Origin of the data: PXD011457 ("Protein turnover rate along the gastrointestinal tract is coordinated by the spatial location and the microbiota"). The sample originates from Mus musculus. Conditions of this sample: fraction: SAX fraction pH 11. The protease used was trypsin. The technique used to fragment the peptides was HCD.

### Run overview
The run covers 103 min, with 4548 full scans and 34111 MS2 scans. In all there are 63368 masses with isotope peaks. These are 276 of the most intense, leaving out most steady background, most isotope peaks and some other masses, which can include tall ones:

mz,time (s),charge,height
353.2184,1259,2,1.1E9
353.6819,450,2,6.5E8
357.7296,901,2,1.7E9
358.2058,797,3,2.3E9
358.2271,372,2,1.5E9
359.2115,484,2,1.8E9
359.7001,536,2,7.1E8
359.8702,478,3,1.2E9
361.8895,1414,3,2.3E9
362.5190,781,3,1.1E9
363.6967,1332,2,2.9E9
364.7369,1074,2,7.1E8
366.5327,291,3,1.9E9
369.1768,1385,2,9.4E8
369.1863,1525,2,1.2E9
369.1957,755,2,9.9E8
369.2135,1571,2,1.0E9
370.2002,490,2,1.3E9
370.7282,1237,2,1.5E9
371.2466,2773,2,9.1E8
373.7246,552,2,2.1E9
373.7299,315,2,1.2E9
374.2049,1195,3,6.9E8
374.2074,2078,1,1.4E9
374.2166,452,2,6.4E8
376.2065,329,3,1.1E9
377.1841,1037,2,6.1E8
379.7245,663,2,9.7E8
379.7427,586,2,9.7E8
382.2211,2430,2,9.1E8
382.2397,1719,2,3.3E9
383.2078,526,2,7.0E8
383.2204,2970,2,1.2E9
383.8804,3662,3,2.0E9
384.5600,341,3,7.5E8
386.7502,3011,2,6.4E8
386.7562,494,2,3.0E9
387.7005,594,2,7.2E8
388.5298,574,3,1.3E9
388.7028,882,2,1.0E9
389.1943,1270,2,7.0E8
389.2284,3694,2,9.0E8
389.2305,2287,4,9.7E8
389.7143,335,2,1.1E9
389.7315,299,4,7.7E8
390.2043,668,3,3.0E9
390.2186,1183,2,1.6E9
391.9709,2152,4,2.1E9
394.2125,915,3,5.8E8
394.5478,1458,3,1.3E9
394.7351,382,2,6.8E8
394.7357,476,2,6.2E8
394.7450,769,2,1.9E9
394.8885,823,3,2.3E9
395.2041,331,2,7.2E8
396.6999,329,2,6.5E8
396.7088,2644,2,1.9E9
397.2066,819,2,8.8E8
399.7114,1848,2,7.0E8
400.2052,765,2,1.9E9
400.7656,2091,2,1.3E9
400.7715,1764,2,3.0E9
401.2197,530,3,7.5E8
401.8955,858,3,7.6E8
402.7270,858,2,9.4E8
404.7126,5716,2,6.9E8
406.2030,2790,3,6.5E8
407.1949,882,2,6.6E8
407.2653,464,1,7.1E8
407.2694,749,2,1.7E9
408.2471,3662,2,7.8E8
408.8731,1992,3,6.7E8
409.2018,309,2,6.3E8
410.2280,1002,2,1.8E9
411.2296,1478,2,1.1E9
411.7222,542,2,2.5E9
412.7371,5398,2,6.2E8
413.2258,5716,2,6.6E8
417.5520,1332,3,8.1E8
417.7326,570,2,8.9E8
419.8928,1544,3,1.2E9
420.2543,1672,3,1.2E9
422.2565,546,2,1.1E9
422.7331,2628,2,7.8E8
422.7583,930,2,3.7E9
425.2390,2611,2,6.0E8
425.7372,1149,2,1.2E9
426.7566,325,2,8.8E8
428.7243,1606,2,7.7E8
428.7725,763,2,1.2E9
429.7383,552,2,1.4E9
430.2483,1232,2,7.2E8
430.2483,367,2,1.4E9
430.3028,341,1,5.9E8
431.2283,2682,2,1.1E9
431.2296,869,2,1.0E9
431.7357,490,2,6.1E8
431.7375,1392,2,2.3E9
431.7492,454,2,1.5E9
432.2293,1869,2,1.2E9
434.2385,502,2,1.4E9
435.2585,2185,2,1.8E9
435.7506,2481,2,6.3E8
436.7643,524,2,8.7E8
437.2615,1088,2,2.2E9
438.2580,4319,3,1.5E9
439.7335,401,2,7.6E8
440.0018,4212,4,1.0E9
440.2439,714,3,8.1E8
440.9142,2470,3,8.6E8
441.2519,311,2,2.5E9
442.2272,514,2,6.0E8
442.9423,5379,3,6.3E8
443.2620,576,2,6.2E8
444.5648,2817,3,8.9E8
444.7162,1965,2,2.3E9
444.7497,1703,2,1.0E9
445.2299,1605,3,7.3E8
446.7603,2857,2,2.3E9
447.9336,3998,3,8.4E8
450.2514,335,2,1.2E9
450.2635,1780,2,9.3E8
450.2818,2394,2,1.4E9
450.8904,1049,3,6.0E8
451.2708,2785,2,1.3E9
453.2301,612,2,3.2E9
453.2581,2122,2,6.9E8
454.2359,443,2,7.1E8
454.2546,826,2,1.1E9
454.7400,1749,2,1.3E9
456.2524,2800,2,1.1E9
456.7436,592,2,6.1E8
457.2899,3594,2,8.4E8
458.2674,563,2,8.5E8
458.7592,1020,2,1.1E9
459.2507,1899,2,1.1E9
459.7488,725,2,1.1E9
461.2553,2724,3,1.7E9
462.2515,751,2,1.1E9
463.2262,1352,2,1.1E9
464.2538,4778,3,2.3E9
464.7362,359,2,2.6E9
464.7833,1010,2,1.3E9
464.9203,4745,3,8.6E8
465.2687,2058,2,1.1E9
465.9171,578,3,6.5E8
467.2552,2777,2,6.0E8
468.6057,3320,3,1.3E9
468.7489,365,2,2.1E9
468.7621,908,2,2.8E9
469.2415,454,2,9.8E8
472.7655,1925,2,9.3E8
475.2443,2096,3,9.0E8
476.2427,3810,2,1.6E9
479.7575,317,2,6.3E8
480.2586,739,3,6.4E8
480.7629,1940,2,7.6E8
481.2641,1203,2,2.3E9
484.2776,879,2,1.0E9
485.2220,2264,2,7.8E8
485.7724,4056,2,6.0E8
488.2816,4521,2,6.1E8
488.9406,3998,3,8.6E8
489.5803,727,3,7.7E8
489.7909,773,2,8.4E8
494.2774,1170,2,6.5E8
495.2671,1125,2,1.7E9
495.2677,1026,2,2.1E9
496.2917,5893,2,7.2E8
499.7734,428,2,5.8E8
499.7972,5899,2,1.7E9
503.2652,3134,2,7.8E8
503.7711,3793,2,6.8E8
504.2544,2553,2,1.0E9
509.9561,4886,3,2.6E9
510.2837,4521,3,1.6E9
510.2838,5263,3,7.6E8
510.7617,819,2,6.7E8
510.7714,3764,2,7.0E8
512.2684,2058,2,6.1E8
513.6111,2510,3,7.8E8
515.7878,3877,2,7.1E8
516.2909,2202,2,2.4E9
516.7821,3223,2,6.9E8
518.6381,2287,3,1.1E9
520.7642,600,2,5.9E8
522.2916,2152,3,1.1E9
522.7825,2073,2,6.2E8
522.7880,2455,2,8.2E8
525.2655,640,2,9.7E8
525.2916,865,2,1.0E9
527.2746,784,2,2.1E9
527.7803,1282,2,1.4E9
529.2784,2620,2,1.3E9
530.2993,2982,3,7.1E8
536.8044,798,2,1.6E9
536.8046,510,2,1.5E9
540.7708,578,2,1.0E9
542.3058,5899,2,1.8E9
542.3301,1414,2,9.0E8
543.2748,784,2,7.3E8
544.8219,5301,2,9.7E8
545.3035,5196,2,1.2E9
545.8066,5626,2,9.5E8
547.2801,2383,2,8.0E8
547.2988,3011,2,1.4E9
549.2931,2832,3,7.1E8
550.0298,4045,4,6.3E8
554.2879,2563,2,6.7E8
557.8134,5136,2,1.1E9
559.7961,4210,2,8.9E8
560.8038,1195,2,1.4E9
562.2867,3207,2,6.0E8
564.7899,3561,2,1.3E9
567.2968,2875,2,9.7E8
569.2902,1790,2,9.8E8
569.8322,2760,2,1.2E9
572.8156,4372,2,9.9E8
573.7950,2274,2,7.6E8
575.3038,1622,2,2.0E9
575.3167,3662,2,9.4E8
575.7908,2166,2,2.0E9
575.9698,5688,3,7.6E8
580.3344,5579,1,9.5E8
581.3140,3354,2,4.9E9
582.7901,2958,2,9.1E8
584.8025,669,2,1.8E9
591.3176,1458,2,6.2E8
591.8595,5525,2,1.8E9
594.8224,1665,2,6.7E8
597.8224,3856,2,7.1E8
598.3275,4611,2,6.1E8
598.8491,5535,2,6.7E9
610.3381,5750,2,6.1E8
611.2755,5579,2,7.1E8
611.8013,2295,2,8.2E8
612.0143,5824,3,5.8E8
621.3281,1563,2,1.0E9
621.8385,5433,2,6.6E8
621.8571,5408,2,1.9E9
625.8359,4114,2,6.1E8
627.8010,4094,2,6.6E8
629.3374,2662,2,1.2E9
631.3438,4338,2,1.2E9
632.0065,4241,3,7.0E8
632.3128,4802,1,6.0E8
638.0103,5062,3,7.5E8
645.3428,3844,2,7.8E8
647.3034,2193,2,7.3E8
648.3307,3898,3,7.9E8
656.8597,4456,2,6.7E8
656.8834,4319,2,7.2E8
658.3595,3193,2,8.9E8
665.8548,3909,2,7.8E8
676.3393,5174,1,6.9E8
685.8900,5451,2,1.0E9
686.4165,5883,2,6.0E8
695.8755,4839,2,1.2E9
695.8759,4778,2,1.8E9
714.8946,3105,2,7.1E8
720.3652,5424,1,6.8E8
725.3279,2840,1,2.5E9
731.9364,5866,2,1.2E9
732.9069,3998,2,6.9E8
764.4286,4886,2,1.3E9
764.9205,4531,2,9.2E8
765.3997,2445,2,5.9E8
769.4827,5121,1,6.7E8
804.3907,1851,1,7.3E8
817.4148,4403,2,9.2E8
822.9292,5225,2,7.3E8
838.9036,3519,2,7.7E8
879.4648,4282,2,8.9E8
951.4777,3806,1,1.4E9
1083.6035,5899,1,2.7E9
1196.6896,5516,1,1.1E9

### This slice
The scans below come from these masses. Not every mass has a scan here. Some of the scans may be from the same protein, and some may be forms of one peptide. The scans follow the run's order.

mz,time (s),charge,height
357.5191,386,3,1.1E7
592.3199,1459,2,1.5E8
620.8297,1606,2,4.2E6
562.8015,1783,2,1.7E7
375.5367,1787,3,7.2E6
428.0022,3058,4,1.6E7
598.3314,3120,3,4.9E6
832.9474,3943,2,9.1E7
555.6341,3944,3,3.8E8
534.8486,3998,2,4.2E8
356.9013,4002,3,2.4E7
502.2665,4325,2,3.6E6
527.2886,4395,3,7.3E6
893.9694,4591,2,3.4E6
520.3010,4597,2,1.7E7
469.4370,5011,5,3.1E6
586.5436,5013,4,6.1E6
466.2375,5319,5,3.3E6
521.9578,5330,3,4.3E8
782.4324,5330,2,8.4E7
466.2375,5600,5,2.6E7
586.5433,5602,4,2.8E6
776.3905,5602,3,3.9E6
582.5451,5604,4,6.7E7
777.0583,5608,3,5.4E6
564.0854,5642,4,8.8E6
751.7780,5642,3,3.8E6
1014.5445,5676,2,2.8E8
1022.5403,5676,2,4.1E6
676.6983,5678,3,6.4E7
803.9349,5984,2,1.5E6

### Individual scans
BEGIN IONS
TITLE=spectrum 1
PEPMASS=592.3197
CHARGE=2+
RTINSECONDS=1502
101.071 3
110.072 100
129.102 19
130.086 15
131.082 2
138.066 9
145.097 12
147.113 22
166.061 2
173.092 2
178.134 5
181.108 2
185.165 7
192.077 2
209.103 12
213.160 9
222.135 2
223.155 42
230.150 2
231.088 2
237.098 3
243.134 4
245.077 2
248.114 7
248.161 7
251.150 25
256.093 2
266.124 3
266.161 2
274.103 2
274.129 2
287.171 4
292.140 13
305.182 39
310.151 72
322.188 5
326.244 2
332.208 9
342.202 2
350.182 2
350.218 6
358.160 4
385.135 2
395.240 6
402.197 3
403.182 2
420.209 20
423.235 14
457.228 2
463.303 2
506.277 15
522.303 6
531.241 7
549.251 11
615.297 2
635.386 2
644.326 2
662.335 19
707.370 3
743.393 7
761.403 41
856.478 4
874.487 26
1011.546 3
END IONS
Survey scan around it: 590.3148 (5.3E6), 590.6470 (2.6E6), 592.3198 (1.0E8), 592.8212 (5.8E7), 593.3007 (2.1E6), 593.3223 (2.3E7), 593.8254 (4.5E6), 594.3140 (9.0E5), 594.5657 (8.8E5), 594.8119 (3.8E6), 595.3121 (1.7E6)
Suggested sequence: TAHIVLEDGTK (near certain, 99%)
From: Carbamoyl-phosphate synthase [ammonia], mitochondrial (Cps1, Q8C196)
Peaks accounted for:
110.07 imm(H)
129.10 y1-H2O
130.09 y1-NH3
145.10 a2
147.11 y1
173.09 b2
181.11 internal AH-CO
185.17 internal IV-CO
209.10 internal AH
213.16 internal IV
223.16 internal HI-CO
230.15 y2-H2O
243.13 internal LE
245.08 internal ED
248.16 y2
251.15 internal HI
256.09 internal DGT-H2O
266.12 y5-H2O²⁺
274.10 internal DGT
287.17 y3-H2O
292.14 b3-H2O
305.18 y3
310.15 b3
322.19 internal AHI
326.24 internal IVL
342.20 internal VLE
350.22 internal HIV
358.16 internal LED
395.24 a4
402.20 y4-H2O
403.18 y4-NH3
420.21 y4
423.24 b4
457.23 internal VLED
463.30 internal HIVL
506.28 y9²⁺
522.30 b5
531.24 y5-H2O
549.25 y5
635.39 b6
644.33 y6-H2O
662.34 y6
743.39 y7-H2O
761.40 y7
856.48 y8-H2O
874.49 y8
1011.55 y9

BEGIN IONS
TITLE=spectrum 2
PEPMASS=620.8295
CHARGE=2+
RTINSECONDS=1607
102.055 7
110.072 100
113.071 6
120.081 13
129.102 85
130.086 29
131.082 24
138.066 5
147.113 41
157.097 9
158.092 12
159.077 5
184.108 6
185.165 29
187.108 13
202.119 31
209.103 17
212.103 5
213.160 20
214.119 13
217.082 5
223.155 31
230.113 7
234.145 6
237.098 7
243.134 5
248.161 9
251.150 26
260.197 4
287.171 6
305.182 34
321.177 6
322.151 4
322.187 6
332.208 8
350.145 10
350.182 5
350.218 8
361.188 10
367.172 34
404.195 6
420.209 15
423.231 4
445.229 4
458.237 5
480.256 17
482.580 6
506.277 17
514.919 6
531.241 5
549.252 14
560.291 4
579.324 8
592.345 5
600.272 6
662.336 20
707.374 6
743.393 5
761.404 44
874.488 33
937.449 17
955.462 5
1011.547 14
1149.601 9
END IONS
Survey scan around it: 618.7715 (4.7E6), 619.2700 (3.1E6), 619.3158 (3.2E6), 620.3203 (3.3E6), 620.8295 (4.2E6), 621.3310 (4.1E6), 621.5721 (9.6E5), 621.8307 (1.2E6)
Compared with scan 1, this peptide measures about 57.02 Da heavier. The peaks in common include that scan's y3, y4, y5, y6, y7, y8, y9 and y9²⁺. Shifted by that mass: scan 1's b2 to 230.11, b3 to 367.17, b4 to 480.26, b5 to 579.32.
Suggested sequence: [Carbamidomethyl]-TAHIVLEDGTK (very likely, 90%)
From: Carbamoyl-phosphate synthase [ammonia], mitochondrial (Cps1, Q8C196)
Peaks accounted for:
102.06 imm(E)
110.07 imm(H)
129.10 y1-H2O
130.09 y1-NH3
131.08 a1
147.11 y1
159.08 b1
185.17 internal IV-CO
202.12 a2
209.10 internal AH
212.10 b2-H2O
213.16 internal IV
223.16 internal HI-CO
230.11 b2
243.13 internal LE
248.16 y2
251.15 internal HI
287.17 y3-H2O
305.18 y3
322.19 internal AHI
350.22 internal HIV
367.17 b3
420.21 y4
480.26 b4
506.28 y9²⁺
531.24 y5-H2O
549.25 y5
579.32 b5
662.34 y6
743.39 y7-H2O
761.40 y7
874.49 y8
1011.55 y9

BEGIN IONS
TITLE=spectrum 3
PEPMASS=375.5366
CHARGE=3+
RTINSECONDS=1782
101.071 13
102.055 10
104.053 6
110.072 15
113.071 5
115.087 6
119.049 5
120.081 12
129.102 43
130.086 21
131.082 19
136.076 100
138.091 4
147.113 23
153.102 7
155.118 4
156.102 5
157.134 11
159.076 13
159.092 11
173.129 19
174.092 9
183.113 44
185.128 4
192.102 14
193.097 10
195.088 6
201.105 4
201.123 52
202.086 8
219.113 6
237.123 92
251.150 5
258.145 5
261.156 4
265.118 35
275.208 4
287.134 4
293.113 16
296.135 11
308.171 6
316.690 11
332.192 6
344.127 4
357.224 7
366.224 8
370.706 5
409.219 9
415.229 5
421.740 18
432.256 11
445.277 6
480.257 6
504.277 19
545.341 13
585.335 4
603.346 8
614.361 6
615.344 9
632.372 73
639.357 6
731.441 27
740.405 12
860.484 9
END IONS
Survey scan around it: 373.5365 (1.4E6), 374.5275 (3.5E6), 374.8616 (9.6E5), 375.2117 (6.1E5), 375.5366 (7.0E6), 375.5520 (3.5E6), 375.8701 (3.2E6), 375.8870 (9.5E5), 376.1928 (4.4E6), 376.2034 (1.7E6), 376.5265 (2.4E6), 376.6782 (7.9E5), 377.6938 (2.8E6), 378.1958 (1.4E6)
Suggested sequence: TYEVSLREK (near certain, 99%)
From: DNA damage-binding protein 1 (Ddb1, Q3U1J4)
Peaks accounted for:
102.06 imm(E)
129.10 y1-H2O
130.09 y1-NH3
136.08 imm(Y)
147.11 y1
173.13 internal SL-CO
183.11 internal SL-H2O
201.12 internal SL
237.12 a2
258.15 y2-H2O
265.12 b2
293.11 internal YE
316.69 y5²⁺
357.22 internal SLR
366.22 y6²⁺
415.23 y3-NH3
421.74 y7-H2O²⁺
432.26 y3
545.34 y4
614.36 y5-H2O
615.34 y5-NH3
632.37 y5
731.44 y6
860.48 y7

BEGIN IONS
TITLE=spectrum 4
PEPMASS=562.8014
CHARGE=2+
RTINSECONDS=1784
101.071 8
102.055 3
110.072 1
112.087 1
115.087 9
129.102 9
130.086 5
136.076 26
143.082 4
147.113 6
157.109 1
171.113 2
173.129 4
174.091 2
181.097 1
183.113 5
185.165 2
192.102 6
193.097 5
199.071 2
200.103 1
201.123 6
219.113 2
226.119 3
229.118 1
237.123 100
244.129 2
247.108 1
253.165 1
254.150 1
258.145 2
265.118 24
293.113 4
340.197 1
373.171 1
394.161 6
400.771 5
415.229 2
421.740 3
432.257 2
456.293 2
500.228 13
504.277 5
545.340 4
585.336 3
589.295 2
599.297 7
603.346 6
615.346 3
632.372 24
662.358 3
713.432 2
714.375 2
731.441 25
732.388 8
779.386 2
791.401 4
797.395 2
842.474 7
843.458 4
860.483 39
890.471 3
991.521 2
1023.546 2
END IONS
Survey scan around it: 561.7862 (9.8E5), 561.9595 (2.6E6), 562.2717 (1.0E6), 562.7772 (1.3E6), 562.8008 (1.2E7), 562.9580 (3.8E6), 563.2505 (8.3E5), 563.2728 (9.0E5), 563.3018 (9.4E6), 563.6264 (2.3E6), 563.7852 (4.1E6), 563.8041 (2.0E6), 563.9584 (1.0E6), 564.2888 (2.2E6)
Same neutral mass as scan 3, at another charge and at about the same time. Shared peaks include scan 3's b2, y1, y3, y4, y5, y6 and y7.
Suggested sequence: TYEVSLREK (near certain, 99%)
From: DNA damage-binding protein 1 (Ddb1, Q3U1J4)
Peaks accounted for:
102.06 imm(E)
112.09 imm(R-NH3)
129.10 y1-H2O
130.09 y1-NH3
136.08 imm(Y)
147.11 y1
173.13 internal SL-CO
183.11 internal SL-H2O
201.12 internal SL
229.12 internal EV
237.12 a2
247.11 b2-H2O
258.15 y2-H2O
265.12 b2
293.11 internal YE
394.16 b3
415.23 y3-NH3
421.74 y7-H2O²⁺
432.26 y3
456.29 internal VSLR
545.34 y4
615.35 y5-NH3
632.37 y5
713.43 y6-H2O
731.44 y6
842.47 y7-H2O
843.46 y7-NH3
860.48 y7
1023.55 y8

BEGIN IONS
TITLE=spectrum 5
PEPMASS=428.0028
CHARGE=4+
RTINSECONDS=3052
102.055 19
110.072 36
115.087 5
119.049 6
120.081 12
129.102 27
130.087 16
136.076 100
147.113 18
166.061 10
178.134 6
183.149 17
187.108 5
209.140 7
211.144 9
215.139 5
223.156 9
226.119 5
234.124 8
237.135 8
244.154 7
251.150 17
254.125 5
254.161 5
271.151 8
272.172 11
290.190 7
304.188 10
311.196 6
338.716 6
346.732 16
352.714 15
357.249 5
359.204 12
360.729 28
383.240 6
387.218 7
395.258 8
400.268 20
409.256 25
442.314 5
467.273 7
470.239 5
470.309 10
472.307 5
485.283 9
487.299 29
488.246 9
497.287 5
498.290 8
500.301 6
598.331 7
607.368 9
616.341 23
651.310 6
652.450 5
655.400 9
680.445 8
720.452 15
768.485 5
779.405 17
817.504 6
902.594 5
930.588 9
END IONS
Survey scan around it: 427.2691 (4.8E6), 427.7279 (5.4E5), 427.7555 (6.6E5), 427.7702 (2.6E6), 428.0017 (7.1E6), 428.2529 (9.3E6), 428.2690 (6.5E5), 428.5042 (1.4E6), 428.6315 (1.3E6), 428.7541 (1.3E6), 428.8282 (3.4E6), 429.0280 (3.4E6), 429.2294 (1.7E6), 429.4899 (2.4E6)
Suggested sequence: LHIRTVPLYESPRK (near certain, 99%)
From: DNA damage-binding protein 1 (Ddb1, Q3U1J4)
Peaks accounted for:
102.06 imm(E)
110.07 imm(H)
129.10 y1-H2O
130.09 y1-NH3
136.08 imm(Y)
147.11 y1
183.15 internal PL-CO
211.14 internal PL
223.16 a2
244.15 y4²⁺
251.15 b2
254.16 internal PR
311.20 b5²⁺
360.73 b6²⁺
383.24 y3-NH3
400.27 y3
409.26 b7²⁺
470.24 internal ESPR
470.31 internal IRTV
487.30 y4
598.33 y5-H2O
616.34 y5
720.45 b6
779.41 y6
817.50 b7
902.59 a8
930.59 b8

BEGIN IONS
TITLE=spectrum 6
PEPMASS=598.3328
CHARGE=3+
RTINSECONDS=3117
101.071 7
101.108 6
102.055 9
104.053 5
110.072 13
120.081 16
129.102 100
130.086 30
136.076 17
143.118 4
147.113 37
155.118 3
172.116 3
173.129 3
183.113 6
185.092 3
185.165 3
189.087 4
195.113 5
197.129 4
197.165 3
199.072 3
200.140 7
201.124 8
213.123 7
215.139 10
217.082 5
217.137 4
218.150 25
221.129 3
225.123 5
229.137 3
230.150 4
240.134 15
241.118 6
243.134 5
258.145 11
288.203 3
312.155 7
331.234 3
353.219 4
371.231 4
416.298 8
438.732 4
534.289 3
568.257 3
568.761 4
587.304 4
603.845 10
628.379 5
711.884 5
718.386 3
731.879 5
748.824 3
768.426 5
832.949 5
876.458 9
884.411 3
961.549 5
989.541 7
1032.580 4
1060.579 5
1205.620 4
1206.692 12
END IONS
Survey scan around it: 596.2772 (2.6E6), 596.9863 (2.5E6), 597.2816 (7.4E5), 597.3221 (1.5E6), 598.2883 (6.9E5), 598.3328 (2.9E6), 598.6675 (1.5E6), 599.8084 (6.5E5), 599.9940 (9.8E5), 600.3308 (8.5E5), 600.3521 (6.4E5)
Suggested sequence: KELSEPSSTRIYAIAK (very likely, 90%)
From: Carbamoyl-phosphate synthase [ammonia], mitochondrial (Cps1, Q8C196)
Peaks accounted for:
101.11 a1
102.06 imm(E)
129.10 y1-H2O
130.09 y1-NH3
136.08 imm(Y)
147.11 y1
200.14 y2-H2O
201.12 y2-NH3
218.15 y2
230.15 a2
240.13 b2-H2O
241.12 b2-NH3
258.15 b2
331.23 y3
353.22 b3-H2O
371.23 b3
587.30 b5
603.85 y11²⁺
711.88 y13²⁺
731.88 b13²⁺
768.43 y14²⁺
832.95 y15²⁺
1206.69 y11

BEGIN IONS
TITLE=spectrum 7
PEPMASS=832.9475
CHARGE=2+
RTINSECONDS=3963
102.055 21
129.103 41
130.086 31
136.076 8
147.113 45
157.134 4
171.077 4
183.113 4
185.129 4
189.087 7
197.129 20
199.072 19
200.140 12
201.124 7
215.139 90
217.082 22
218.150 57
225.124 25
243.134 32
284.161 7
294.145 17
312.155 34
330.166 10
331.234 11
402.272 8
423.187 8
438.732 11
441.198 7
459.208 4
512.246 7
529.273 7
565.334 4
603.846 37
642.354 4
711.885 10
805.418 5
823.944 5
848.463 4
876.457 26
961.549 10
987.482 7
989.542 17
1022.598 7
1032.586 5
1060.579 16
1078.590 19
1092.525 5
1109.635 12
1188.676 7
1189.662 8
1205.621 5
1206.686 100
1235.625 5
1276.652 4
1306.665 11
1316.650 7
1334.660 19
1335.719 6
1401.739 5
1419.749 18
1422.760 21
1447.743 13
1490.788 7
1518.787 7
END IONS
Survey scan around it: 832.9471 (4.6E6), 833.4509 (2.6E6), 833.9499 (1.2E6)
Against scan 6, the neutral mass is about 128.10 Da lighter. Shared peaks include that scan's y1, y2, y3, y11, y11²⁺ and y13²⁺. Shifted by that mass: that scan's b3 to 243.13 (b2 here), b5 to 459.21 (b4 here).
Suggested sequence: ELSEPSSTRIYAIAK (near certain, 99%)
From: Carbamoyl-phosphate synthase [ammonia], mitochondrial (Cps1, Q8C196)
Peaks accounted for:
102.06 a1
129.10 y1-H2O
130.09 y1-NH3
136.08 imm(Y)
147.11 y1
157.13 internal AI-CO
171.08 internal ST-H2O
185.13 internal AI
189.09 internal ST
199.07 internal SE-H2O
200.14 y2-H2O
201.12 y2-NH3
215.14 a2
217.08 internal SE
218.15 y2
225.12 b2-H2O
243.13 b2
312.16 b3-H2O
330.17 b3
331.23 y3
402.27 y4
441.20 b4-H2O
459.21 b4
529.27 internal PSSTR
565.33 y5
603.85 y11²⁺
642.35 internal PSSTRI
711.89 y13²⁺
823.94 precursor-H2O²⁺
987.48 b9
1022.60 y9
1109.64 y10
1188.68 y11-H2O
1189.66 y11-NH3
1206.69 y11
1306.67 a12
1316.65 b12-H2O
1334.66 b12
1335.72 y12
1419.75 a13
1422.76 y13
1447.74 b13
1490.79 a14
1518.79 b14

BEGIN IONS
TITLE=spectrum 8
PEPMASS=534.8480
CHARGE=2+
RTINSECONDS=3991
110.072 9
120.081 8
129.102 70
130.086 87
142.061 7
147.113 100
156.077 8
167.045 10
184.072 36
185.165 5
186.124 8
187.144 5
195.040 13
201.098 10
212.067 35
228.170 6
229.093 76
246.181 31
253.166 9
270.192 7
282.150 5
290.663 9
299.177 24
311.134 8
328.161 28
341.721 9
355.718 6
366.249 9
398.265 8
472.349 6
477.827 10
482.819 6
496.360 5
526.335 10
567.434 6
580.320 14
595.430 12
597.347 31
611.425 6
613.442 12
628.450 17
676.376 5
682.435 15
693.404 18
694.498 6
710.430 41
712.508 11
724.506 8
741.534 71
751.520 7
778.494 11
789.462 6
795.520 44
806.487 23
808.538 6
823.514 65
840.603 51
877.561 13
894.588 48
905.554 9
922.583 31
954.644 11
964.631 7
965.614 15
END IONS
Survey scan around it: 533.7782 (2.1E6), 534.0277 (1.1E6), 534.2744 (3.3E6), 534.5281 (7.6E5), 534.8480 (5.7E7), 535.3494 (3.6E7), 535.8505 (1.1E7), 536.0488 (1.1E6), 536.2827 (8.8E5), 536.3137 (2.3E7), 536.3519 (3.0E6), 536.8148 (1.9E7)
Suggested sequence: NNVIRLLVK (near certain, 99%)
From: Carbamoyl-phosphate synthase [ammonia], mitochondrial (Cps1, Q8C196)
Peaks accounted for:
129.10 y1-H2O
130.09 y1-NH3
147.11 y1
201.10 a2
212.07 b2-NH3
228.17 y2-H2O
229.09 b2
246.18 y2
270.19 internal IR
290.66 b5-NH3²⁺
299.18 b5²⁺
311.13 b3-NH3
328.16 b3
355.72 b6²⁺
472.35 y4
477.83 y8²⁺
496.36 internal IRLL
526.34 precursor-NH3²⁺
580.32 b5-NH3
597.35 b5
611.43 y5-NH3
628.45 y5
682.44 a6
693.40 b6-NH3
710.43 b6
724.51 y6-NH3
741.53 y6
795.52 a7
806.49 b7-NH3
823.51 b7
840.60 y7
894.59 a8
905.55 b8-NH3
922.58 b8
954.64 y8

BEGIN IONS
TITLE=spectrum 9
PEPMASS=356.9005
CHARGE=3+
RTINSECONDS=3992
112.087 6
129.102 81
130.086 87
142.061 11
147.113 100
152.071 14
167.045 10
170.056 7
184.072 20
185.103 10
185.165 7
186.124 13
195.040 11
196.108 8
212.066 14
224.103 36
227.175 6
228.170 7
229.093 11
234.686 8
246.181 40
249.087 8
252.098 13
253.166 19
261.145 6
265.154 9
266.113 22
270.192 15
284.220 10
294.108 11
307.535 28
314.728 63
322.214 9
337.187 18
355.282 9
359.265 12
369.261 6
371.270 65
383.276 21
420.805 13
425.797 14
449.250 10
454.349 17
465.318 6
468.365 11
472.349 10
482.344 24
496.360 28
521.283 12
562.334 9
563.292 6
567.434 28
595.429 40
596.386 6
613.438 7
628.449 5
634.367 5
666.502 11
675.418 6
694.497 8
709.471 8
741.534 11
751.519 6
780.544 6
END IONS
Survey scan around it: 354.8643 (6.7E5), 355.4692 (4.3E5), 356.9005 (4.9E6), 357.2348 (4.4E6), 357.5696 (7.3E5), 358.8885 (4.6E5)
The same neutral mass as scan 8, at another charge and at about the same time. Shared peaks include scan 8's b2, y1, y2, y4, y5 and y6.
Suggested sequence: NNVIRLLVK (near certain, 99%)
From: Carbamoyl-phosphate synthase [ammonia], mitochondrial (Cps1, Q8C196)
Peaks accounted for:
112.09 imm(R-NH3)
129.10 y1-H2O
130.09 y1-NH3
147.11 y1
212.07 b2-NH3
228.17 y2-H2O
229.09 b2
246.18 y2
314.73 y5²⁺
359.27 y3
369.26 internal VIR
371.27 y6²⁺
383.28 internal IRL
420.81 y7²⁺
472.35 y4
482.34 internal VIRL
496.36 internal IRLL
628.45 y5
741.53 y6

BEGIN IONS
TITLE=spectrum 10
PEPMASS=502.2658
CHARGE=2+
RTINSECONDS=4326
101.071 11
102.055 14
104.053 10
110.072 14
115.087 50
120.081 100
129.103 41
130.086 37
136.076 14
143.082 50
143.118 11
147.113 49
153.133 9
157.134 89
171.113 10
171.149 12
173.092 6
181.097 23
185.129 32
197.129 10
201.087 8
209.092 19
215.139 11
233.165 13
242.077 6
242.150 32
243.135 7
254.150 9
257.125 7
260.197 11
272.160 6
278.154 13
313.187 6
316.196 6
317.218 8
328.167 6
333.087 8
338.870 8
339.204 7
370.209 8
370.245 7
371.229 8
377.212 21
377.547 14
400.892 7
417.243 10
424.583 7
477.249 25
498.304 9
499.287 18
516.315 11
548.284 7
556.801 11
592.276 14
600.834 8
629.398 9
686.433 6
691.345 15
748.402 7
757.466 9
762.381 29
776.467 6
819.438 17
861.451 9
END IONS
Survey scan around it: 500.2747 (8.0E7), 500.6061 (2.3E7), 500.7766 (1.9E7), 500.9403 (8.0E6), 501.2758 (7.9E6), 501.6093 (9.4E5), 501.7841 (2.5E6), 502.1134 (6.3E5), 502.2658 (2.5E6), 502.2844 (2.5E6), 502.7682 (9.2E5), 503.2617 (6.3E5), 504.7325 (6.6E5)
Suggested sequence: [Carbamyl]-VVAVDC[Carbamidomethyl]GIK (very likely, 90%)
From: Carbamoyl-phosphate synthase [ammonia], mitochondrial (Cps1, Q8C196)
Peaks accounted for:
115.09 a1
129.10 y1-H2O
130.09 y1-NH3
143.08 b1
147.11 y1
242.15 b2
260.20 y2
313.19 b3
317.22 y3
333.09 internal DC[Carbamidomethyl]G
477.25 y4
592.28 y5
691.35 y6
762.38 y7
861.45 y8

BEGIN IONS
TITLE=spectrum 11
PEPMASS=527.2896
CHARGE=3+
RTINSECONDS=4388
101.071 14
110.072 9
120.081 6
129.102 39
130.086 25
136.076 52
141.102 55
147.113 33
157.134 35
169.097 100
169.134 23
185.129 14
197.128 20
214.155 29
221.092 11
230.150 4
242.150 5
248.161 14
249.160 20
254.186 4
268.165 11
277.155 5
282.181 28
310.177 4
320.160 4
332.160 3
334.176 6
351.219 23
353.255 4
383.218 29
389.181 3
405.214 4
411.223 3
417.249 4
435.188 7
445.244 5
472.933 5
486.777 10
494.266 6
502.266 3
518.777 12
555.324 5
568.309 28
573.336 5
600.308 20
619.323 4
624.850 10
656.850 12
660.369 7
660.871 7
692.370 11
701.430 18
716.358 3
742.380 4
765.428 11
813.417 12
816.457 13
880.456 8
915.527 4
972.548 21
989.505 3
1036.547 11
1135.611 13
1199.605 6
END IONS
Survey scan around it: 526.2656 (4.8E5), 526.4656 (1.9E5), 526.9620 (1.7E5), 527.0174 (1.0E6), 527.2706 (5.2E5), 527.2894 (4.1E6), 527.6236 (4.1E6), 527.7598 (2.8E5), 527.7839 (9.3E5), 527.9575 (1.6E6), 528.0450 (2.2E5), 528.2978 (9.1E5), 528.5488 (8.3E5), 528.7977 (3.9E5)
Suggested sequence: VPAIYGVDTRM[Oxidation]LTK (near certain, 99%)
From: Carbamoyl-phosphate synthase [ammonia], mitochondrial (Cps1, Q8C196)
Peaks accounted for:
129.10 y1-H2O
130.09 y1-NH3
136.08 imm(Y)
147.11 y1
169.13 a2
197.13 b2
230.15 y2-H2O
248.16 y2
268.17 b3
282.18 internal PAI
320.16 internal YGV
334.18 internal IYG
351.22 y6-CH4SO²⁺
383.22 y6²⁺
405.21 internal AIYG
435.19 internal YGVD
445.24 internal PAIY
486.78 y9-CH4SO²⁺
494.27 y13³⁺
502.27 internal PAIYG
518.78 y9²⁺
568.31 y10-CH4SO²⁺
600.31 y10²⁺
624.85 y11-CH4SO²⁺
656.85 y11²⁺
660.37 y12-CH4SO²⁺
660.87 y12-CH4SO²⁺ 13C
692.37 y12²⁺
701.43 y6-CH4SO
765.43 y6
816.46 y7-CH4SO
880.46 y7
915.53 y8-CH4SO
972.55 y9-CH4SO
1036.55 y9
1135.61 y10-CH4SO
1199.61 y10

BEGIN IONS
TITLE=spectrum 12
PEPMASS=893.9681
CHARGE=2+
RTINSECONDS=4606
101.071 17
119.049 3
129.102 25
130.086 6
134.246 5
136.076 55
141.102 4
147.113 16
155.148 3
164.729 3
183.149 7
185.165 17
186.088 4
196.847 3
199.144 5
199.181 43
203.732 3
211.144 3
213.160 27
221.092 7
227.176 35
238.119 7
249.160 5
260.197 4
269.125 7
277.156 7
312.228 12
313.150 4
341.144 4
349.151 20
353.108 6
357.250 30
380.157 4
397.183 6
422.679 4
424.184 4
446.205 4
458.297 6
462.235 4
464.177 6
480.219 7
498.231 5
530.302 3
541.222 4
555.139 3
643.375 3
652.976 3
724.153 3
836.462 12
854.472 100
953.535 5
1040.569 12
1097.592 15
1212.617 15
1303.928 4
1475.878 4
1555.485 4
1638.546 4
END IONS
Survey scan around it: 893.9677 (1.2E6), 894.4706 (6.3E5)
Suggested sequence: unassigned

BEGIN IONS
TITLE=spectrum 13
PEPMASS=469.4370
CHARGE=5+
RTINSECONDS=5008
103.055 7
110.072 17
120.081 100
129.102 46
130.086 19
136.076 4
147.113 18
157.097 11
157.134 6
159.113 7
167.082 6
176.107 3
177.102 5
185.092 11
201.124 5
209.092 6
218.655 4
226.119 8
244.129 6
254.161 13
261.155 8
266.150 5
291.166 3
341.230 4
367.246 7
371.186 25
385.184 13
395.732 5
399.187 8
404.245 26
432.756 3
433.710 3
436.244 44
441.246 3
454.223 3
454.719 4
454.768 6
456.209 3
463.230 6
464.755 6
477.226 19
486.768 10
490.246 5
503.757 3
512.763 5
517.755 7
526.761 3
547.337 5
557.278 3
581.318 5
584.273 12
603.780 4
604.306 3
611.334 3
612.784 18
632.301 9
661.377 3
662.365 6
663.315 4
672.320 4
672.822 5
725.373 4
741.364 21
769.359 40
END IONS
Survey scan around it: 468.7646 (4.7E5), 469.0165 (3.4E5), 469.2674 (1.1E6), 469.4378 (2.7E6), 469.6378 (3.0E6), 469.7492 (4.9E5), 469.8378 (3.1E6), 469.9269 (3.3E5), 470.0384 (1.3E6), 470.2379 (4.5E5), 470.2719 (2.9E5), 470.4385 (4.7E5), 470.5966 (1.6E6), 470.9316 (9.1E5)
Suggested sequence: ALRMC[Carbamidomethyl]HPSVDGFTPRLPM[Oxidation]NK (near certain, 98%)
From: Carbamoyl-phosphate synthase [ammonia], mitochondrial (Cps1, Q8C196)
Peaks accounted for:
110.07 imm(H)
120.08 imm(F)
129.10 y1-H2O
130.09 y1-NH3
147.11 y1
157.10 internal PS-CO
157.13 a2
167.08 internal PS-H2O
185.09 internal PS
244.13 y2-NH3
254.16 internal PR
261.16 y2
291.17 y7³⁺
341.23 b3
367.25 internal PRL
385.18 b6²⁺
399.19 internal PSVD
404.25 y7-CH4SO²⁺
433.71 b7²⁺
436.24 y7²⁺
441.25 y4-CH4SO
454.77 y8-CH4SO²⁺
456.21 internal PSVDG
477.23 b8²⁺
486.77 y8²⁺
517.76 b9-H2O²⁺
526.76 b9²⁺
584.27 b10²⁺
603.78 b11-H2O²⁺
604.31 a5
611.33 internal PRLPM[Oxidation]
612.78 b11²⁺
632.30 b5
725.37 internal PRLPM[Oxidation]N
741.36 a6
769.36 b6

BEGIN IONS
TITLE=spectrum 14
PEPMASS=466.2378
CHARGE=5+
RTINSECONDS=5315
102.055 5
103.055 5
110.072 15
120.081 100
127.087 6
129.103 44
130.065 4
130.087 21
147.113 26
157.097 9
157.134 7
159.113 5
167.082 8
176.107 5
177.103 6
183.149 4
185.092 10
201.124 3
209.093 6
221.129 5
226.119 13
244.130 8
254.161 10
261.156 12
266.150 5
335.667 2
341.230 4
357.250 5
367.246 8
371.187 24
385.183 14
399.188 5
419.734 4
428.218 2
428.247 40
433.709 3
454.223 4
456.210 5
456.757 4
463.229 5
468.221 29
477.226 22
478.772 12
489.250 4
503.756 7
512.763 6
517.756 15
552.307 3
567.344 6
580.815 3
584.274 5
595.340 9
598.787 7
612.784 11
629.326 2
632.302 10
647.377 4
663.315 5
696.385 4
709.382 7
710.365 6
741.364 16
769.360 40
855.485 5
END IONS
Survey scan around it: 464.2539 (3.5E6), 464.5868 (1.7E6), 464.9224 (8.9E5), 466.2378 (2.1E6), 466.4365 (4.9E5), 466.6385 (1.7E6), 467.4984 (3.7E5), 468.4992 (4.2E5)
Against scan 13, this peptide measures about 16.00 Da lighter. Shared peaks include scan 13's b6, b6²⁺, b7²⁺, b8²⁺, b10²⁺, b11²⁺, y1 and y2. Shifted by that mass, divided by the ion's charge: that scan's y7²⁺ to 428.25, y8²⁺ to 478.77.
Suggested sequence: ALRMC[Carbamidomethyl]HPSVDGFTPRLPMNK (near certain, 99%)
From: Carbamoyl-phosphate synthase [ammonia], mitochondrial (Cps1, Q8C196)
Peaks accounted for:
110.07 imm(H)
120.08 imm(F)
129.10 y1-H2O
130.09 y1-NH3
147.11 y1
157.10 internal PS-CO
157.13 a2
167.08 internal PS-H2O
185.09 internal PS
244.13 y2-NH3
254.16 internal PR
261.16 y2
341.23 b3
367.25 internal PRL
385.18 b6²⁺
399.19 internal PSVD
419.73 y7-NH3²⁺
428.25 y7²⁺
433.71 b7²⁺
456.21 internal PSVDG
468.22 b8-H2O²⁺
477.23 b8²⁺
478.77 y8²⁺
489.25 y4
517.76 b9-H2O²⁺
552.31 y9²⁺
580.82 y10²⁺
584.27 b10²⁺
595.34 internal PRLPM
612.78 b11²⁺
629.33 y11-H2O²⁺
632.30 b5
709.38 internal PRLPMN
741.36 a6
769.36 b6
855.49 y7

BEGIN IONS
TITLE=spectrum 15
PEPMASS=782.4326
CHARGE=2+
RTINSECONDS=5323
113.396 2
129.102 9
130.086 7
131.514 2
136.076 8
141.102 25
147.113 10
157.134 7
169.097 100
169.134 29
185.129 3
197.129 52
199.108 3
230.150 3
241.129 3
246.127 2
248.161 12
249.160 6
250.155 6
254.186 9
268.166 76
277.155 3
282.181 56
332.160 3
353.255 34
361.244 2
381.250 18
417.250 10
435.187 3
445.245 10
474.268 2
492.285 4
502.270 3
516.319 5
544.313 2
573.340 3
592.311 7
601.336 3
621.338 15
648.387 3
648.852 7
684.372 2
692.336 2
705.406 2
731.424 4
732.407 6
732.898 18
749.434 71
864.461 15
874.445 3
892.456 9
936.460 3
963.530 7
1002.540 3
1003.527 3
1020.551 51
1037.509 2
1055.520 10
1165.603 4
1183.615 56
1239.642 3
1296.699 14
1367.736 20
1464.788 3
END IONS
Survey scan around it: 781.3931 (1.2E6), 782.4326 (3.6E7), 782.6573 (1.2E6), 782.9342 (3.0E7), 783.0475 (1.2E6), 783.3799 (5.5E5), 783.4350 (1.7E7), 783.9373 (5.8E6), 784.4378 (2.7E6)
Against scan 11, this peptide measures about 16.00 Da lighter. Recurring here: that scan's b2, b3, y1 and y2. Moved by the same mass, divided by the ion's charge: scan 11's y6 to 749.43, y7 to 864.46, y9 to 1020.55, y10 to 1183.62, y10²⁺ to 592.31.
Suggested sequence: VPAIYGVDTRMLTK (near certain, 99%)
From: Carbamoyl-phosphate synthase [ammonia], mitochondrial (Cps1, Q8C196)
Peaks accounted for:
129.10 y1-H2O
130.09 y1-NH3
136.08 imm(Y)
141.10 internal PA-CO
147.11 y1
157.13 internal AI-CO
169.10 internal PA
169.13 a2
185.13 internal AI
197.13 b2
230.15 y2-H2O
248.16 y2
249.16 internal IY-CO
250.16 b3-H2O
268.17 b3
277.16 internal IY
282.18 internal PAI
353.26 a4
361.24 y3
381.25 b4
435.19 internal YGVD
445.25 internal PAIY
492.29 y4
502.27 y9-NH3²⁺
516.32 a5
544.31 b5
573.34 a6
592.31 y10²⁺
601.34 b6
648.39 y5
648.85 y11²⁺
684.37 y12²⁺
731.42 y6-H2O
732.41 y6-NH3
732.90 y13²⁺
749.43 y6
864.46 y7
963.53 y8
1002.54 y9-H2O
1003.53 y9-NH3
1020.55 y9
1165.60 y10-H2O
1183.62 y10
1296.70 y11
1367.74 y12
1464.79 y13

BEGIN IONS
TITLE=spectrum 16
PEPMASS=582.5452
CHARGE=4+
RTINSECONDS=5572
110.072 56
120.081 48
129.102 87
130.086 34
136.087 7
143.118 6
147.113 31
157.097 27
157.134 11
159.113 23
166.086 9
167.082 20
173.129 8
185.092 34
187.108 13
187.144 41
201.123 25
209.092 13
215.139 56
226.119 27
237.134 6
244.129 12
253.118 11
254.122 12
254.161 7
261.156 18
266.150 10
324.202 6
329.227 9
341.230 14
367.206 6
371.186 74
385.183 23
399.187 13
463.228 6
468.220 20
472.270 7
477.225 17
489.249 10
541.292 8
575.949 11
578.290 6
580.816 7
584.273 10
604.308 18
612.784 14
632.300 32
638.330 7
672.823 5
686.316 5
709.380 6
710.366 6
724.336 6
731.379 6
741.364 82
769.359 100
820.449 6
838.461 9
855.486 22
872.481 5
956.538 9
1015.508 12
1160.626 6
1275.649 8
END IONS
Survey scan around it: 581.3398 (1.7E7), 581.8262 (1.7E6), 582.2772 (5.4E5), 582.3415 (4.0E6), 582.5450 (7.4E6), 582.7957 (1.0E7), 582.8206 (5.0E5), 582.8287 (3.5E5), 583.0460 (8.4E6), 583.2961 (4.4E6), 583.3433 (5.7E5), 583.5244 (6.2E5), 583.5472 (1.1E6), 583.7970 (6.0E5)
The same neutral mass as scan 14, at another charge, but 4 min later. Shared peaks include scan 14's b8²⁺, b10²⁺, b11²⁺, y1, y2, y4, y7 and y10²⁺.
Suggested sequence: ALRMC[Carbamidomethyl]HPSVDGFTPRLPMNK (near certain, 99%)
From: Carbamoyl-phosphate synthase [ammonia], mitochondrial (Cps1, Q8C196)
Peaks accounted for:
110.07 imm(H)
120.08 imm(F)
129.10 y1-H2O
130.09 y1-NH3
147.11 y1
157.10 internal PS-CO
157.13 a2
159.11 internal SV-CO
167.08 internal PS-H2O
185.09 internal PS
187.11 internal SV
244.13 y2-NH3
254.16 internal PR
261.16 y2
324.20 b3-NH3
341.23 b3
385.18 b6²⁺
399.19 internal PSVD
468.22 b8-H2O²⁺
472.27 b4
477.23 b8²⁺
489.25 y4
575.95 b15³⁺
578.29 precursor-NH3⁴⁺
580.82 y10²⁺
584.27 b10²⁺
604.31 a5
612.78 b11²⁺
632.30 b5
638.33 y11²⁺
686.32 b12²⁺
709.38 internal PRLPMN
731.38 y13²⁺
741.36 a6
769.36 b6
838.46 y7-NH3
855.49 y7
956.54 y8
1160.63 y10
1275.65 y11

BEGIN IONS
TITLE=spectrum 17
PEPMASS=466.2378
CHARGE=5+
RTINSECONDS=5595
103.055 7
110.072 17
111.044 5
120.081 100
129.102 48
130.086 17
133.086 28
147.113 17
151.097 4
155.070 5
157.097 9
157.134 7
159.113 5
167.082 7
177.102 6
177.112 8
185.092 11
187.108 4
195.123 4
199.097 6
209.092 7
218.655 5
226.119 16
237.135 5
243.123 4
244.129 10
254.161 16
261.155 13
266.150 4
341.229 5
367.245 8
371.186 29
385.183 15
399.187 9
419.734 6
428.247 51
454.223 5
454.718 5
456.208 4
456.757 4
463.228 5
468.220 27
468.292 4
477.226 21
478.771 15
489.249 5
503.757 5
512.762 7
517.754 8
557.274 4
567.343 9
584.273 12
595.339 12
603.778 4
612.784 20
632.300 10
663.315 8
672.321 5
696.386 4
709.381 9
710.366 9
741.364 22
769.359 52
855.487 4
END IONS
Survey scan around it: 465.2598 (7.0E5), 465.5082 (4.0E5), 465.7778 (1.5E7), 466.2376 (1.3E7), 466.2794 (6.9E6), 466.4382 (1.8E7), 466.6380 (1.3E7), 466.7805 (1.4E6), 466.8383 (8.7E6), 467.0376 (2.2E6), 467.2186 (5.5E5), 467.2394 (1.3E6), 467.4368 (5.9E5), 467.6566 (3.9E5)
The same precursor as scan 14, but 5 min later. Shared peaks include scan 14's b10²⁺, b11²⁺, y1, y2, y4, y7, y7²⁺ and y8²⁺.
Suggested sequence: ALRMC[Carbamidomethyl]HPSVDGFTPRLPMNK (near certain, 99%)
From: Carbamoyl-phosphate synthase [ammonia], mitochondrial (Cps1, Q8C196)
Peaks accounted for:
110.07 imm(H)
120.08 imm(F)
129.10 y1-H2O
130.09 y1-NH3
147.11 y1
157.10 internal PS-CO
157.13 a2
159.11 internal SV-CO
167.08 internal PS-H2O
185.09 internal PS
187.11 internal SV
244.13 y2-NH3
254.16 internal PR
261.16 y2
341.23 b3
367.25 internal PRL
385.18 b6²⁺
399.19 internal PSVD
419.73 y7-NH3²⁺
428.25 y7²⁺
456.21 internal PSVDG
468.22 b8-H2O²⁺
468.29 internal TPRL
477.23 b8²⁺
478.77 y8²⁺
489.25 y4
517.75 b9-H2O²⁺
584.27 b10²⁺
595.34 internal PRLPM
603.78 b11-H2O²⁺
612.78 b11²⁺
632.30 b5
709.38 internal PRLPMN
741.36 a6
769.36 b6
855.49 y7

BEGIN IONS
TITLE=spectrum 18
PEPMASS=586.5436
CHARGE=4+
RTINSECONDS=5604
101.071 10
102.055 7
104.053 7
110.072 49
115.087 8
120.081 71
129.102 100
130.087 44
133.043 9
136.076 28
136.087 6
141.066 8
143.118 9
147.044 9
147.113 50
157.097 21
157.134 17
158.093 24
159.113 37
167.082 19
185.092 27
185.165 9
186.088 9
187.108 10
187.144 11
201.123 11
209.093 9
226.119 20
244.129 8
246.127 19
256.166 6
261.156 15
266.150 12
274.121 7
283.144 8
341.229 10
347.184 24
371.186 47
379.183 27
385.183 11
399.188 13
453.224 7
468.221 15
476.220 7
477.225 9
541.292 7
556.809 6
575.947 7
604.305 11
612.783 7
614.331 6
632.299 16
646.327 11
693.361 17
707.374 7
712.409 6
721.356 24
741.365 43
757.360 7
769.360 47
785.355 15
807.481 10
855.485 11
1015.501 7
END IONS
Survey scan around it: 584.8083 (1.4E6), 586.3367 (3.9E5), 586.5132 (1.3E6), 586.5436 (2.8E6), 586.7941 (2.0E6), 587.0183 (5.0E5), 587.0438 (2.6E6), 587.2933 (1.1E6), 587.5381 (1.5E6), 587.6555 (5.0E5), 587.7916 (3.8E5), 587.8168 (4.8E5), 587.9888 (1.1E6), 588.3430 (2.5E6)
The same neutral mass as scan 13, at another charge, but 10 min later. Recurring here: that scan's b3, b5, b6, b6²⁺, b8²⁺, b11²⁺, y1 and y2.
Suggested sequence: ALRMC[Carbamidomethyl]HPSVDGFTPRLPM[Oxidation]NK (near certain, 98%)
From: Carbamoyl-phosphate synthase [ammonia], mitochondrial (Cps1, Q8C196)
Peaks accounted for:
104.05 imm(M)
110.07 imm(H)
120.08 imm(F)
129.10 y1-H2O
130.09 y1-NH3
133.04 imm(C(cam))
147.11 y1
157.13 a2
244.13 y2-NH3
261.16 y2
341.23 b3
385.18 b6²⁺
399.19 internal PSVD
468.22 b8-H2O²⁺
477.23 b8²⁺
575.95 b15³⁺
604.31 a5
612.78 b11²⁺
614.33 y11-CH4SO²⁺
632.30 b5
646.33 y11²⁺
741.37 a6
769.36 b6
807.48 y7-CH4SO

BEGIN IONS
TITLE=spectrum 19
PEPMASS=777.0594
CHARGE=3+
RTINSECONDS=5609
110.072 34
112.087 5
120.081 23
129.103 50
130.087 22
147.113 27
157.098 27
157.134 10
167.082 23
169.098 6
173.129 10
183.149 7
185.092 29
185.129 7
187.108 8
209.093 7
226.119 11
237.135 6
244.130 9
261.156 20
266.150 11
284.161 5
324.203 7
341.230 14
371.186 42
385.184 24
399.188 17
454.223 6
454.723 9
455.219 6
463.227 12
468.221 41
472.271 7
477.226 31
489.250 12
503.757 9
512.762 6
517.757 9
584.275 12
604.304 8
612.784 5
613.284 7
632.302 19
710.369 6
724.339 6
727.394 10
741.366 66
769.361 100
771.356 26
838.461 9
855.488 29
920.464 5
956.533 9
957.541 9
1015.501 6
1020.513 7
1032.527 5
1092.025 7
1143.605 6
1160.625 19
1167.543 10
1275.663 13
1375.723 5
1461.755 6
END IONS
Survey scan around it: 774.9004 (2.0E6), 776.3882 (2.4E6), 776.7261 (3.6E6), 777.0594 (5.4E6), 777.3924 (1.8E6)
Suggested sequence: ALRMC[Carbamidomethyl]HPSVDGFTPRLPMNK as its M+2 isotope (near certain, 99%)
From: Carbamoyl-phosphate synthase [ammonia], mitochondrial (Cps1, Q8C196)
Peaks accounted for:
110.07 imm(H)
112.09 imm(R-NH3)
120.08 imm(F)
129.10 y1-H2O
130.09 y1-NH3
147.11 y1
157.10 internal PS-CO
157.13 a2
167.08 internal PS-H2O
169.10 internal SV-H2O
185.09 internal PS
185.13 b2
187.11 internal SV
244.13 y2-NH3
261.16 y2
266.15 internal PSV-H2O
284.16 internal PSV
324.20 b3-NH3
341.23 b3
385.18 b6²⁺
399.19 internal PSVD
468.22 b8-H2O²⁺
472.27 b4
477.23 b8²⁺
489.25 y4
517.76 b9-H2O²⁺
584.28 b10²⁺
604.30 a5
612.78 b11²⁺
613.28 b11²⁺ 13C
632.30 b5
741.37 a6
769.36 b6
838.46 y7-NH3
855.49 y7
956.53 y8
957.54 y8 13C
1143.61 y10-NH3
1160.63 y10
1167.54 b10
1275.66 y11
1461.76 y13

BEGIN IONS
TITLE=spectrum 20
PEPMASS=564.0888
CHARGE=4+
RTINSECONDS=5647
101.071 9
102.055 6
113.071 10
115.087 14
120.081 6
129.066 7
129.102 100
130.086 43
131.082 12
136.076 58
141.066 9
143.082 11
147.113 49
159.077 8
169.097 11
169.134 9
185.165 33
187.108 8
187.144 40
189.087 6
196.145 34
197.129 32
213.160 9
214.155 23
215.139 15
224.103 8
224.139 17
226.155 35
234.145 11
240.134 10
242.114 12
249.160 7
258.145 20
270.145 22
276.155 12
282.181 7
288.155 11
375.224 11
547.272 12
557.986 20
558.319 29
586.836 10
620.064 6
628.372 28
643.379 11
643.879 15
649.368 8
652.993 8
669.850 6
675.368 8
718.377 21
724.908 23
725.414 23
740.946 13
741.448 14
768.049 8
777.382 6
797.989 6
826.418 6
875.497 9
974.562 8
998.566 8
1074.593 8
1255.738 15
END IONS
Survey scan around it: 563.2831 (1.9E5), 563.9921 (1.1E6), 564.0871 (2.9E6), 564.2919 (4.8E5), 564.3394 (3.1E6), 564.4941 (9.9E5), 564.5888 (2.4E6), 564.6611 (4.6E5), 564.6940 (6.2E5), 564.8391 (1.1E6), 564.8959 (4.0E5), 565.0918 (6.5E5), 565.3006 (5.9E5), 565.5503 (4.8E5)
Suggested sequence: GTTITSVLPKPALVASRVEVSK (very likely, 90%)
From: Carbamoyl-phosphate synthase [ammonia], mitochondrial (Cps1, Q8C196)
Peaks accounted for:
102.06 imm(E)
129.10 y1-H2O
130.09 y1-NH3
131.08 a2
141.07 b2-H2O
147.11 y1
159.08 b2
234.15 y2
240.13 internal VAS-H2O
242.11 b3-H2O
258.15 internal VAS
270.15 internal TSV-H2O
282.18 internal PAL
288.16 internal TSV
628.37 y12²⁺
740.95 y14²⁺
741.45 y14²⁺ 13C
875.50 y8
974.56 y9
1255.74 y12

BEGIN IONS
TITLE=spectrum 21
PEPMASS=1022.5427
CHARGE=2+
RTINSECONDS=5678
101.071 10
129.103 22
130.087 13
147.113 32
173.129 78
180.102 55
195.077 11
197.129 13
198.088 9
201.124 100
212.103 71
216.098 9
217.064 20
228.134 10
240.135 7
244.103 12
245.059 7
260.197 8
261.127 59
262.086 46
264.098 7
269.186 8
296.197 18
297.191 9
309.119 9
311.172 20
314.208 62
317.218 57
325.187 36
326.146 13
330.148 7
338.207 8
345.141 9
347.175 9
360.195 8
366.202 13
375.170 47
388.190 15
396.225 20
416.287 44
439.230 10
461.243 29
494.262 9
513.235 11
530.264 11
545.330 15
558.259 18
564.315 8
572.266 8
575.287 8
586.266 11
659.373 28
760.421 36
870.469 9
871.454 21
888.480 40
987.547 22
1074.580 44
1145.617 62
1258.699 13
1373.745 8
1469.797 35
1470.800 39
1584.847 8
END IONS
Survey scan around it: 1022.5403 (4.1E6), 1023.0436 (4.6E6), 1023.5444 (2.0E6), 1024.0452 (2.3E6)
Suggested sequence: TVLM[Oxidation]NPNIASVQTNEVGLK (near certain, 99%)
From: Carbamoyl-phosphate synthase [ammonia], mitochondrial (Cps1, Q8C196)
Peaks accounted for:
101.07 imm(Q)
129.10 y1-H2O
130.09 y1-NH3
147.11 y1
173.13 a2
198.09 internal TN-H2O
201.12 b2
212.10 internal NP
216.10 internal TN
228.13 internal NI
260.20 y2
261.13 internal LM[Oxidation]
262.09 internal M[Oxidation]N
296.20 b3-H2O
314.21 b3
317.22 y3
325.19 internal PNI
326.15 internal NPN
345.14 internal TNE
360.20 internal VLM[Oxidation]
375.17 internal LM[Oxidation]N
396.23 internal PNIA
416.29 y4
439.23 internal NPNI
461.24 b4
545.33 y5
558.26 b5-NH3
575.29 b5
659.37 y6
760.42 y7
870.47 y8-H2O
871.45 y8-NH3
888.48 y8
987.55 y9
1074.58 y10
1145.62 y11
1258.70 y12
1469.80 y14
1470.80 y14 13C

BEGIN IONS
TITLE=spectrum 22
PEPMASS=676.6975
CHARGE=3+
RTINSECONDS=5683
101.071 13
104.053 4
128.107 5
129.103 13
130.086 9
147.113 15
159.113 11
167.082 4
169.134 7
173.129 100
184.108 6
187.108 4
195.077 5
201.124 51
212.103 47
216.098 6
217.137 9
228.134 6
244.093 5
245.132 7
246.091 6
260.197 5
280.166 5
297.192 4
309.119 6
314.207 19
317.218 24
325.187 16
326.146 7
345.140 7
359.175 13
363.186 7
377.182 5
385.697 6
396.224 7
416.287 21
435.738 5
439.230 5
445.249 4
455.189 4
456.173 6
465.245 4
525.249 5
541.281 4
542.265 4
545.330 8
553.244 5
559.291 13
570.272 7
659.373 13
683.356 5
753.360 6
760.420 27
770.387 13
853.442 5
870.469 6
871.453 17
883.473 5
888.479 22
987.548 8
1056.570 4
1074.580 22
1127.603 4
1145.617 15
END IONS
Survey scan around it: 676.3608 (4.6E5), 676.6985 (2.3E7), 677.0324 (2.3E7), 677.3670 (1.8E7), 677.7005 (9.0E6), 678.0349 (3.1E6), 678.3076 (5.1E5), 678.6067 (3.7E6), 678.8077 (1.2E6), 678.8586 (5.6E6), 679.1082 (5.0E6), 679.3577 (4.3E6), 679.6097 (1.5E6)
Against scan 21, the neutral mass is about 16.00 Da lighter. Recurring here: that scan's y4, y5, y6, y7, y8, y9, y10 and y11. Shifted by that mass: that scan's b4 to 445.25, b5 to 559.29.
Suggested sequence: TVLMNPNIASVQTNEVGLK (near certain, 99%)
From: Carbamoyl-phosphate synthase [ammonia], mitochondrial (Cps1, Q8C196)
Peaks accounted for:
101.07 imm(Q)
104.05 imm(M)
129.10 y1-H2O
130.09 y1-NH3
147.11 y1
159.11 y3²⁺
173.13 a2
184.11 internal NP-CO
187.11 internal SV
201.12 b2
212.10 internal NP
216.10 internal TN
217.14 internal LM-CO
228.13 internal NI
244.09 internal NE
245.13 internal LM
246.09 internal MN
260.20 y2
314.21 b3
317.22 y3
325.19 internal PNI
326.15 internal NPN
345.14 internal TNE
359.18 internal LMN
396.22 internal PNIA
416.29 y4
435.74 y8-H2O²⁺
439.23 internal NPNI
445.25 b4
541.28 b5-H2O
542.27 b5-NH3
545.33 y5
559.29 b5
659.37 y6
753.36 b7-NH3
760.42 y7
770.39 b7
870.47 y8-H2O
871.45 y8-NH3
883.47 b8
888.48 y8
987.55 y9
1056.57 y10-H2O
1074.58 y10
1127.60 y11-H2O
1145.62 y11

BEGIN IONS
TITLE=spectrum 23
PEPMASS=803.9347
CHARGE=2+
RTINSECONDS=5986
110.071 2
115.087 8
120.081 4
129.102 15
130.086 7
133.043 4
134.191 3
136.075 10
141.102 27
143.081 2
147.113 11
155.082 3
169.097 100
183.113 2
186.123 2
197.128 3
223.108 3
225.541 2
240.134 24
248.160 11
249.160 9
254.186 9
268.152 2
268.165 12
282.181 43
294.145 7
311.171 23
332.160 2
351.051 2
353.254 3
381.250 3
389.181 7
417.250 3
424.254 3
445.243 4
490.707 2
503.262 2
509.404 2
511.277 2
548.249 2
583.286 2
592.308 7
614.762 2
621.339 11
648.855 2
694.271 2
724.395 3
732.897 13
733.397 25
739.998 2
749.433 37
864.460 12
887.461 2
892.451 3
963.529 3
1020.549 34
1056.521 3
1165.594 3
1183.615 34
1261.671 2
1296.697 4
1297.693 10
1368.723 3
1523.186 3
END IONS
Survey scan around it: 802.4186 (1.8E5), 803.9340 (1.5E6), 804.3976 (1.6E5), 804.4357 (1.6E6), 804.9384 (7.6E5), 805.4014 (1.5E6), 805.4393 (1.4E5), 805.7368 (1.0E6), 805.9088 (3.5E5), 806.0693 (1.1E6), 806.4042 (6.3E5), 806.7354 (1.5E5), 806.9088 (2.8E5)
Relative to scan 15, this peptide measures about 43.00 Da heavier. Recurring here: scan 15's y7, y8, y9, y10, y10²⁺, y11, y11²⁺ and y13²⁺. Moved by the same mass: that scan's b2 to 240.13, b3 to 311.17, b4 to 424.25.
Suggested sequence: [Carbamyl]-VPAIYGVDTRMLTK (very likely, 85%); alternatively other (long shot, 15%)
From: Carbamoyl-phosphate synthase [ammonia], mitochondrial (Cps1, Q8C196)
Peaks accounted for:
115.09 a1
129.10 y1-H2O
130.09 y1-NH3
136.08 imm(Y)
141.10 internal PA-CO
143.08 b1
147.11 y1
169.10 internal PA
240.13 b2
248.16 y2
282.18 internal PAI
311.17 b3
424.25 b4
445.24 internal PAIY
592.31 y10²⁺
648.86 y11²⁺
732.90 y13²⁺
749.43 y6
864.46 y7
963.53 y8
1020.55 y9
1165.59 y10-H2O
1183.62 y10
1296.70 y11

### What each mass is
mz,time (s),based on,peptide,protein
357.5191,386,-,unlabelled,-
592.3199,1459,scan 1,TAHIVLEDGTK,Cps1
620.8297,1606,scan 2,[Carbamidomethyl]-TAHIVLEDGTK,Cps1
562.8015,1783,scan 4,TYEVSLREK,Ddb1
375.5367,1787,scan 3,TYEVSLREK,Ddb1
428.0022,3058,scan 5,LHIRTVPLYESPRK,Ddb1
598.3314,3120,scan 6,KELSEPSSTRIYAIAK,Cps1
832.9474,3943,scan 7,ELSEPSSTRIYAIAK,Cps1
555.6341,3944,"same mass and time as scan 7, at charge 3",ELSEPSSTRIYAIAK,Cps1
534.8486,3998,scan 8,NNVIRLLVK,Cps1
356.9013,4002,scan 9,NNVIRLLVK,Cps1
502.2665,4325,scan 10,[Carbamyl]-VVAVDC[Carbamidomethyl]GIK,Cps1
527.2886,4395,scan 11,VPAIYGVDTRM[Oxidation]LTK,Cps1
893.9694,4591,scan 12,unlabelled,-
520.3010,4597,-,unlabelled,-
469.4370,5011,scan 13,ALRMC[Carbamidomethyl]HPSVDGFTPRLPM[Oxidation]NK,Cps1
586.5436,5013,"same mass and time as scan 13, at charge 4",ALRMC[Carbamidomethyl]HPSVDGFTPRLPM[Oxidation]NK,Cps1
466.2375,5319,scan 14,ALRMC[Carbamidomethyl]HPSVDGFTPRLPMNK,Cps1
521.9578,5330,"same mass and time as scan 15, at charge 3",VPAIYGVDTRMLTK,Cps1
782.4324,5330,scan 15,VPAIYGVDTRMLTK,Cps1
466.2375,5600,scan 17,ALRMC[Carbamidomethyl]HPSVDGFTPRLPMNK,Cps1
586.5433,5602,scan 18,ALRMC[Carbamidomethyl]HPSVDGFTPRLPM[Oxidation]NK,Cps1
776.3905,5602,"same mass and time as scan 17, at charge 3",ALRMC[Carbamidomethyl]HPSVDGFTPRLPMNK,Cps1
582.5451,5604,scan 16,ALRMC[Carbamidomethyl]HPSVDGFTPRLPMNK,Cps1
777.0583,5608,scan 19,ALRMC[Carbamidomethyl]HPSVDGFTPRLPMNK as its M+2 isotope,Cps1
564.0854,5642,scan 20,GTTITSVLPKPALVASRVEVSK,Cps1
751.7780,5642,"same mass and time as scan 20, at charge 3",GTTITSVLPKPALVASRVEVSK,Cps1
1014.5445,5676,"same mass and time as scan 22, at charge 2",TVLMNPNIASVQTNEVGLK,Cps1
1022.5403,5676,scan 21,TVLM[Oxidation]NPNIASVQTNEVGLK,Cps1
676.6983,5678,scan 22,TVLMNPNIASVQTNEVGLK,Cps1
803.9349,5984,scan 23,[Carbamyl]-VPAIYGVDTRMLTK,Cps1

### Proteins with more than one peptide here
- Scans 1, 2, 6, 7, 8, 9, 10, 11, 13, 14, 15, 16, 17, 18, 19, 20, 21, 22 and 23: 9 peptides of Carbamoyl-phosphate synthase [ammonia], mitochondrial (Cps1, Q8C196). These scans cover residues 45-55, 158-171, 220-237, 403-424, 459-477, 812-831 and 841-856 of its 1500 residues.
- Scans 3, 4 and 5: 2 peptides of DNA damage-binding protein 1 (Ddb1, Q3U1J4). These scans cover residues 192-200 and 710-723 of its 1140 residues.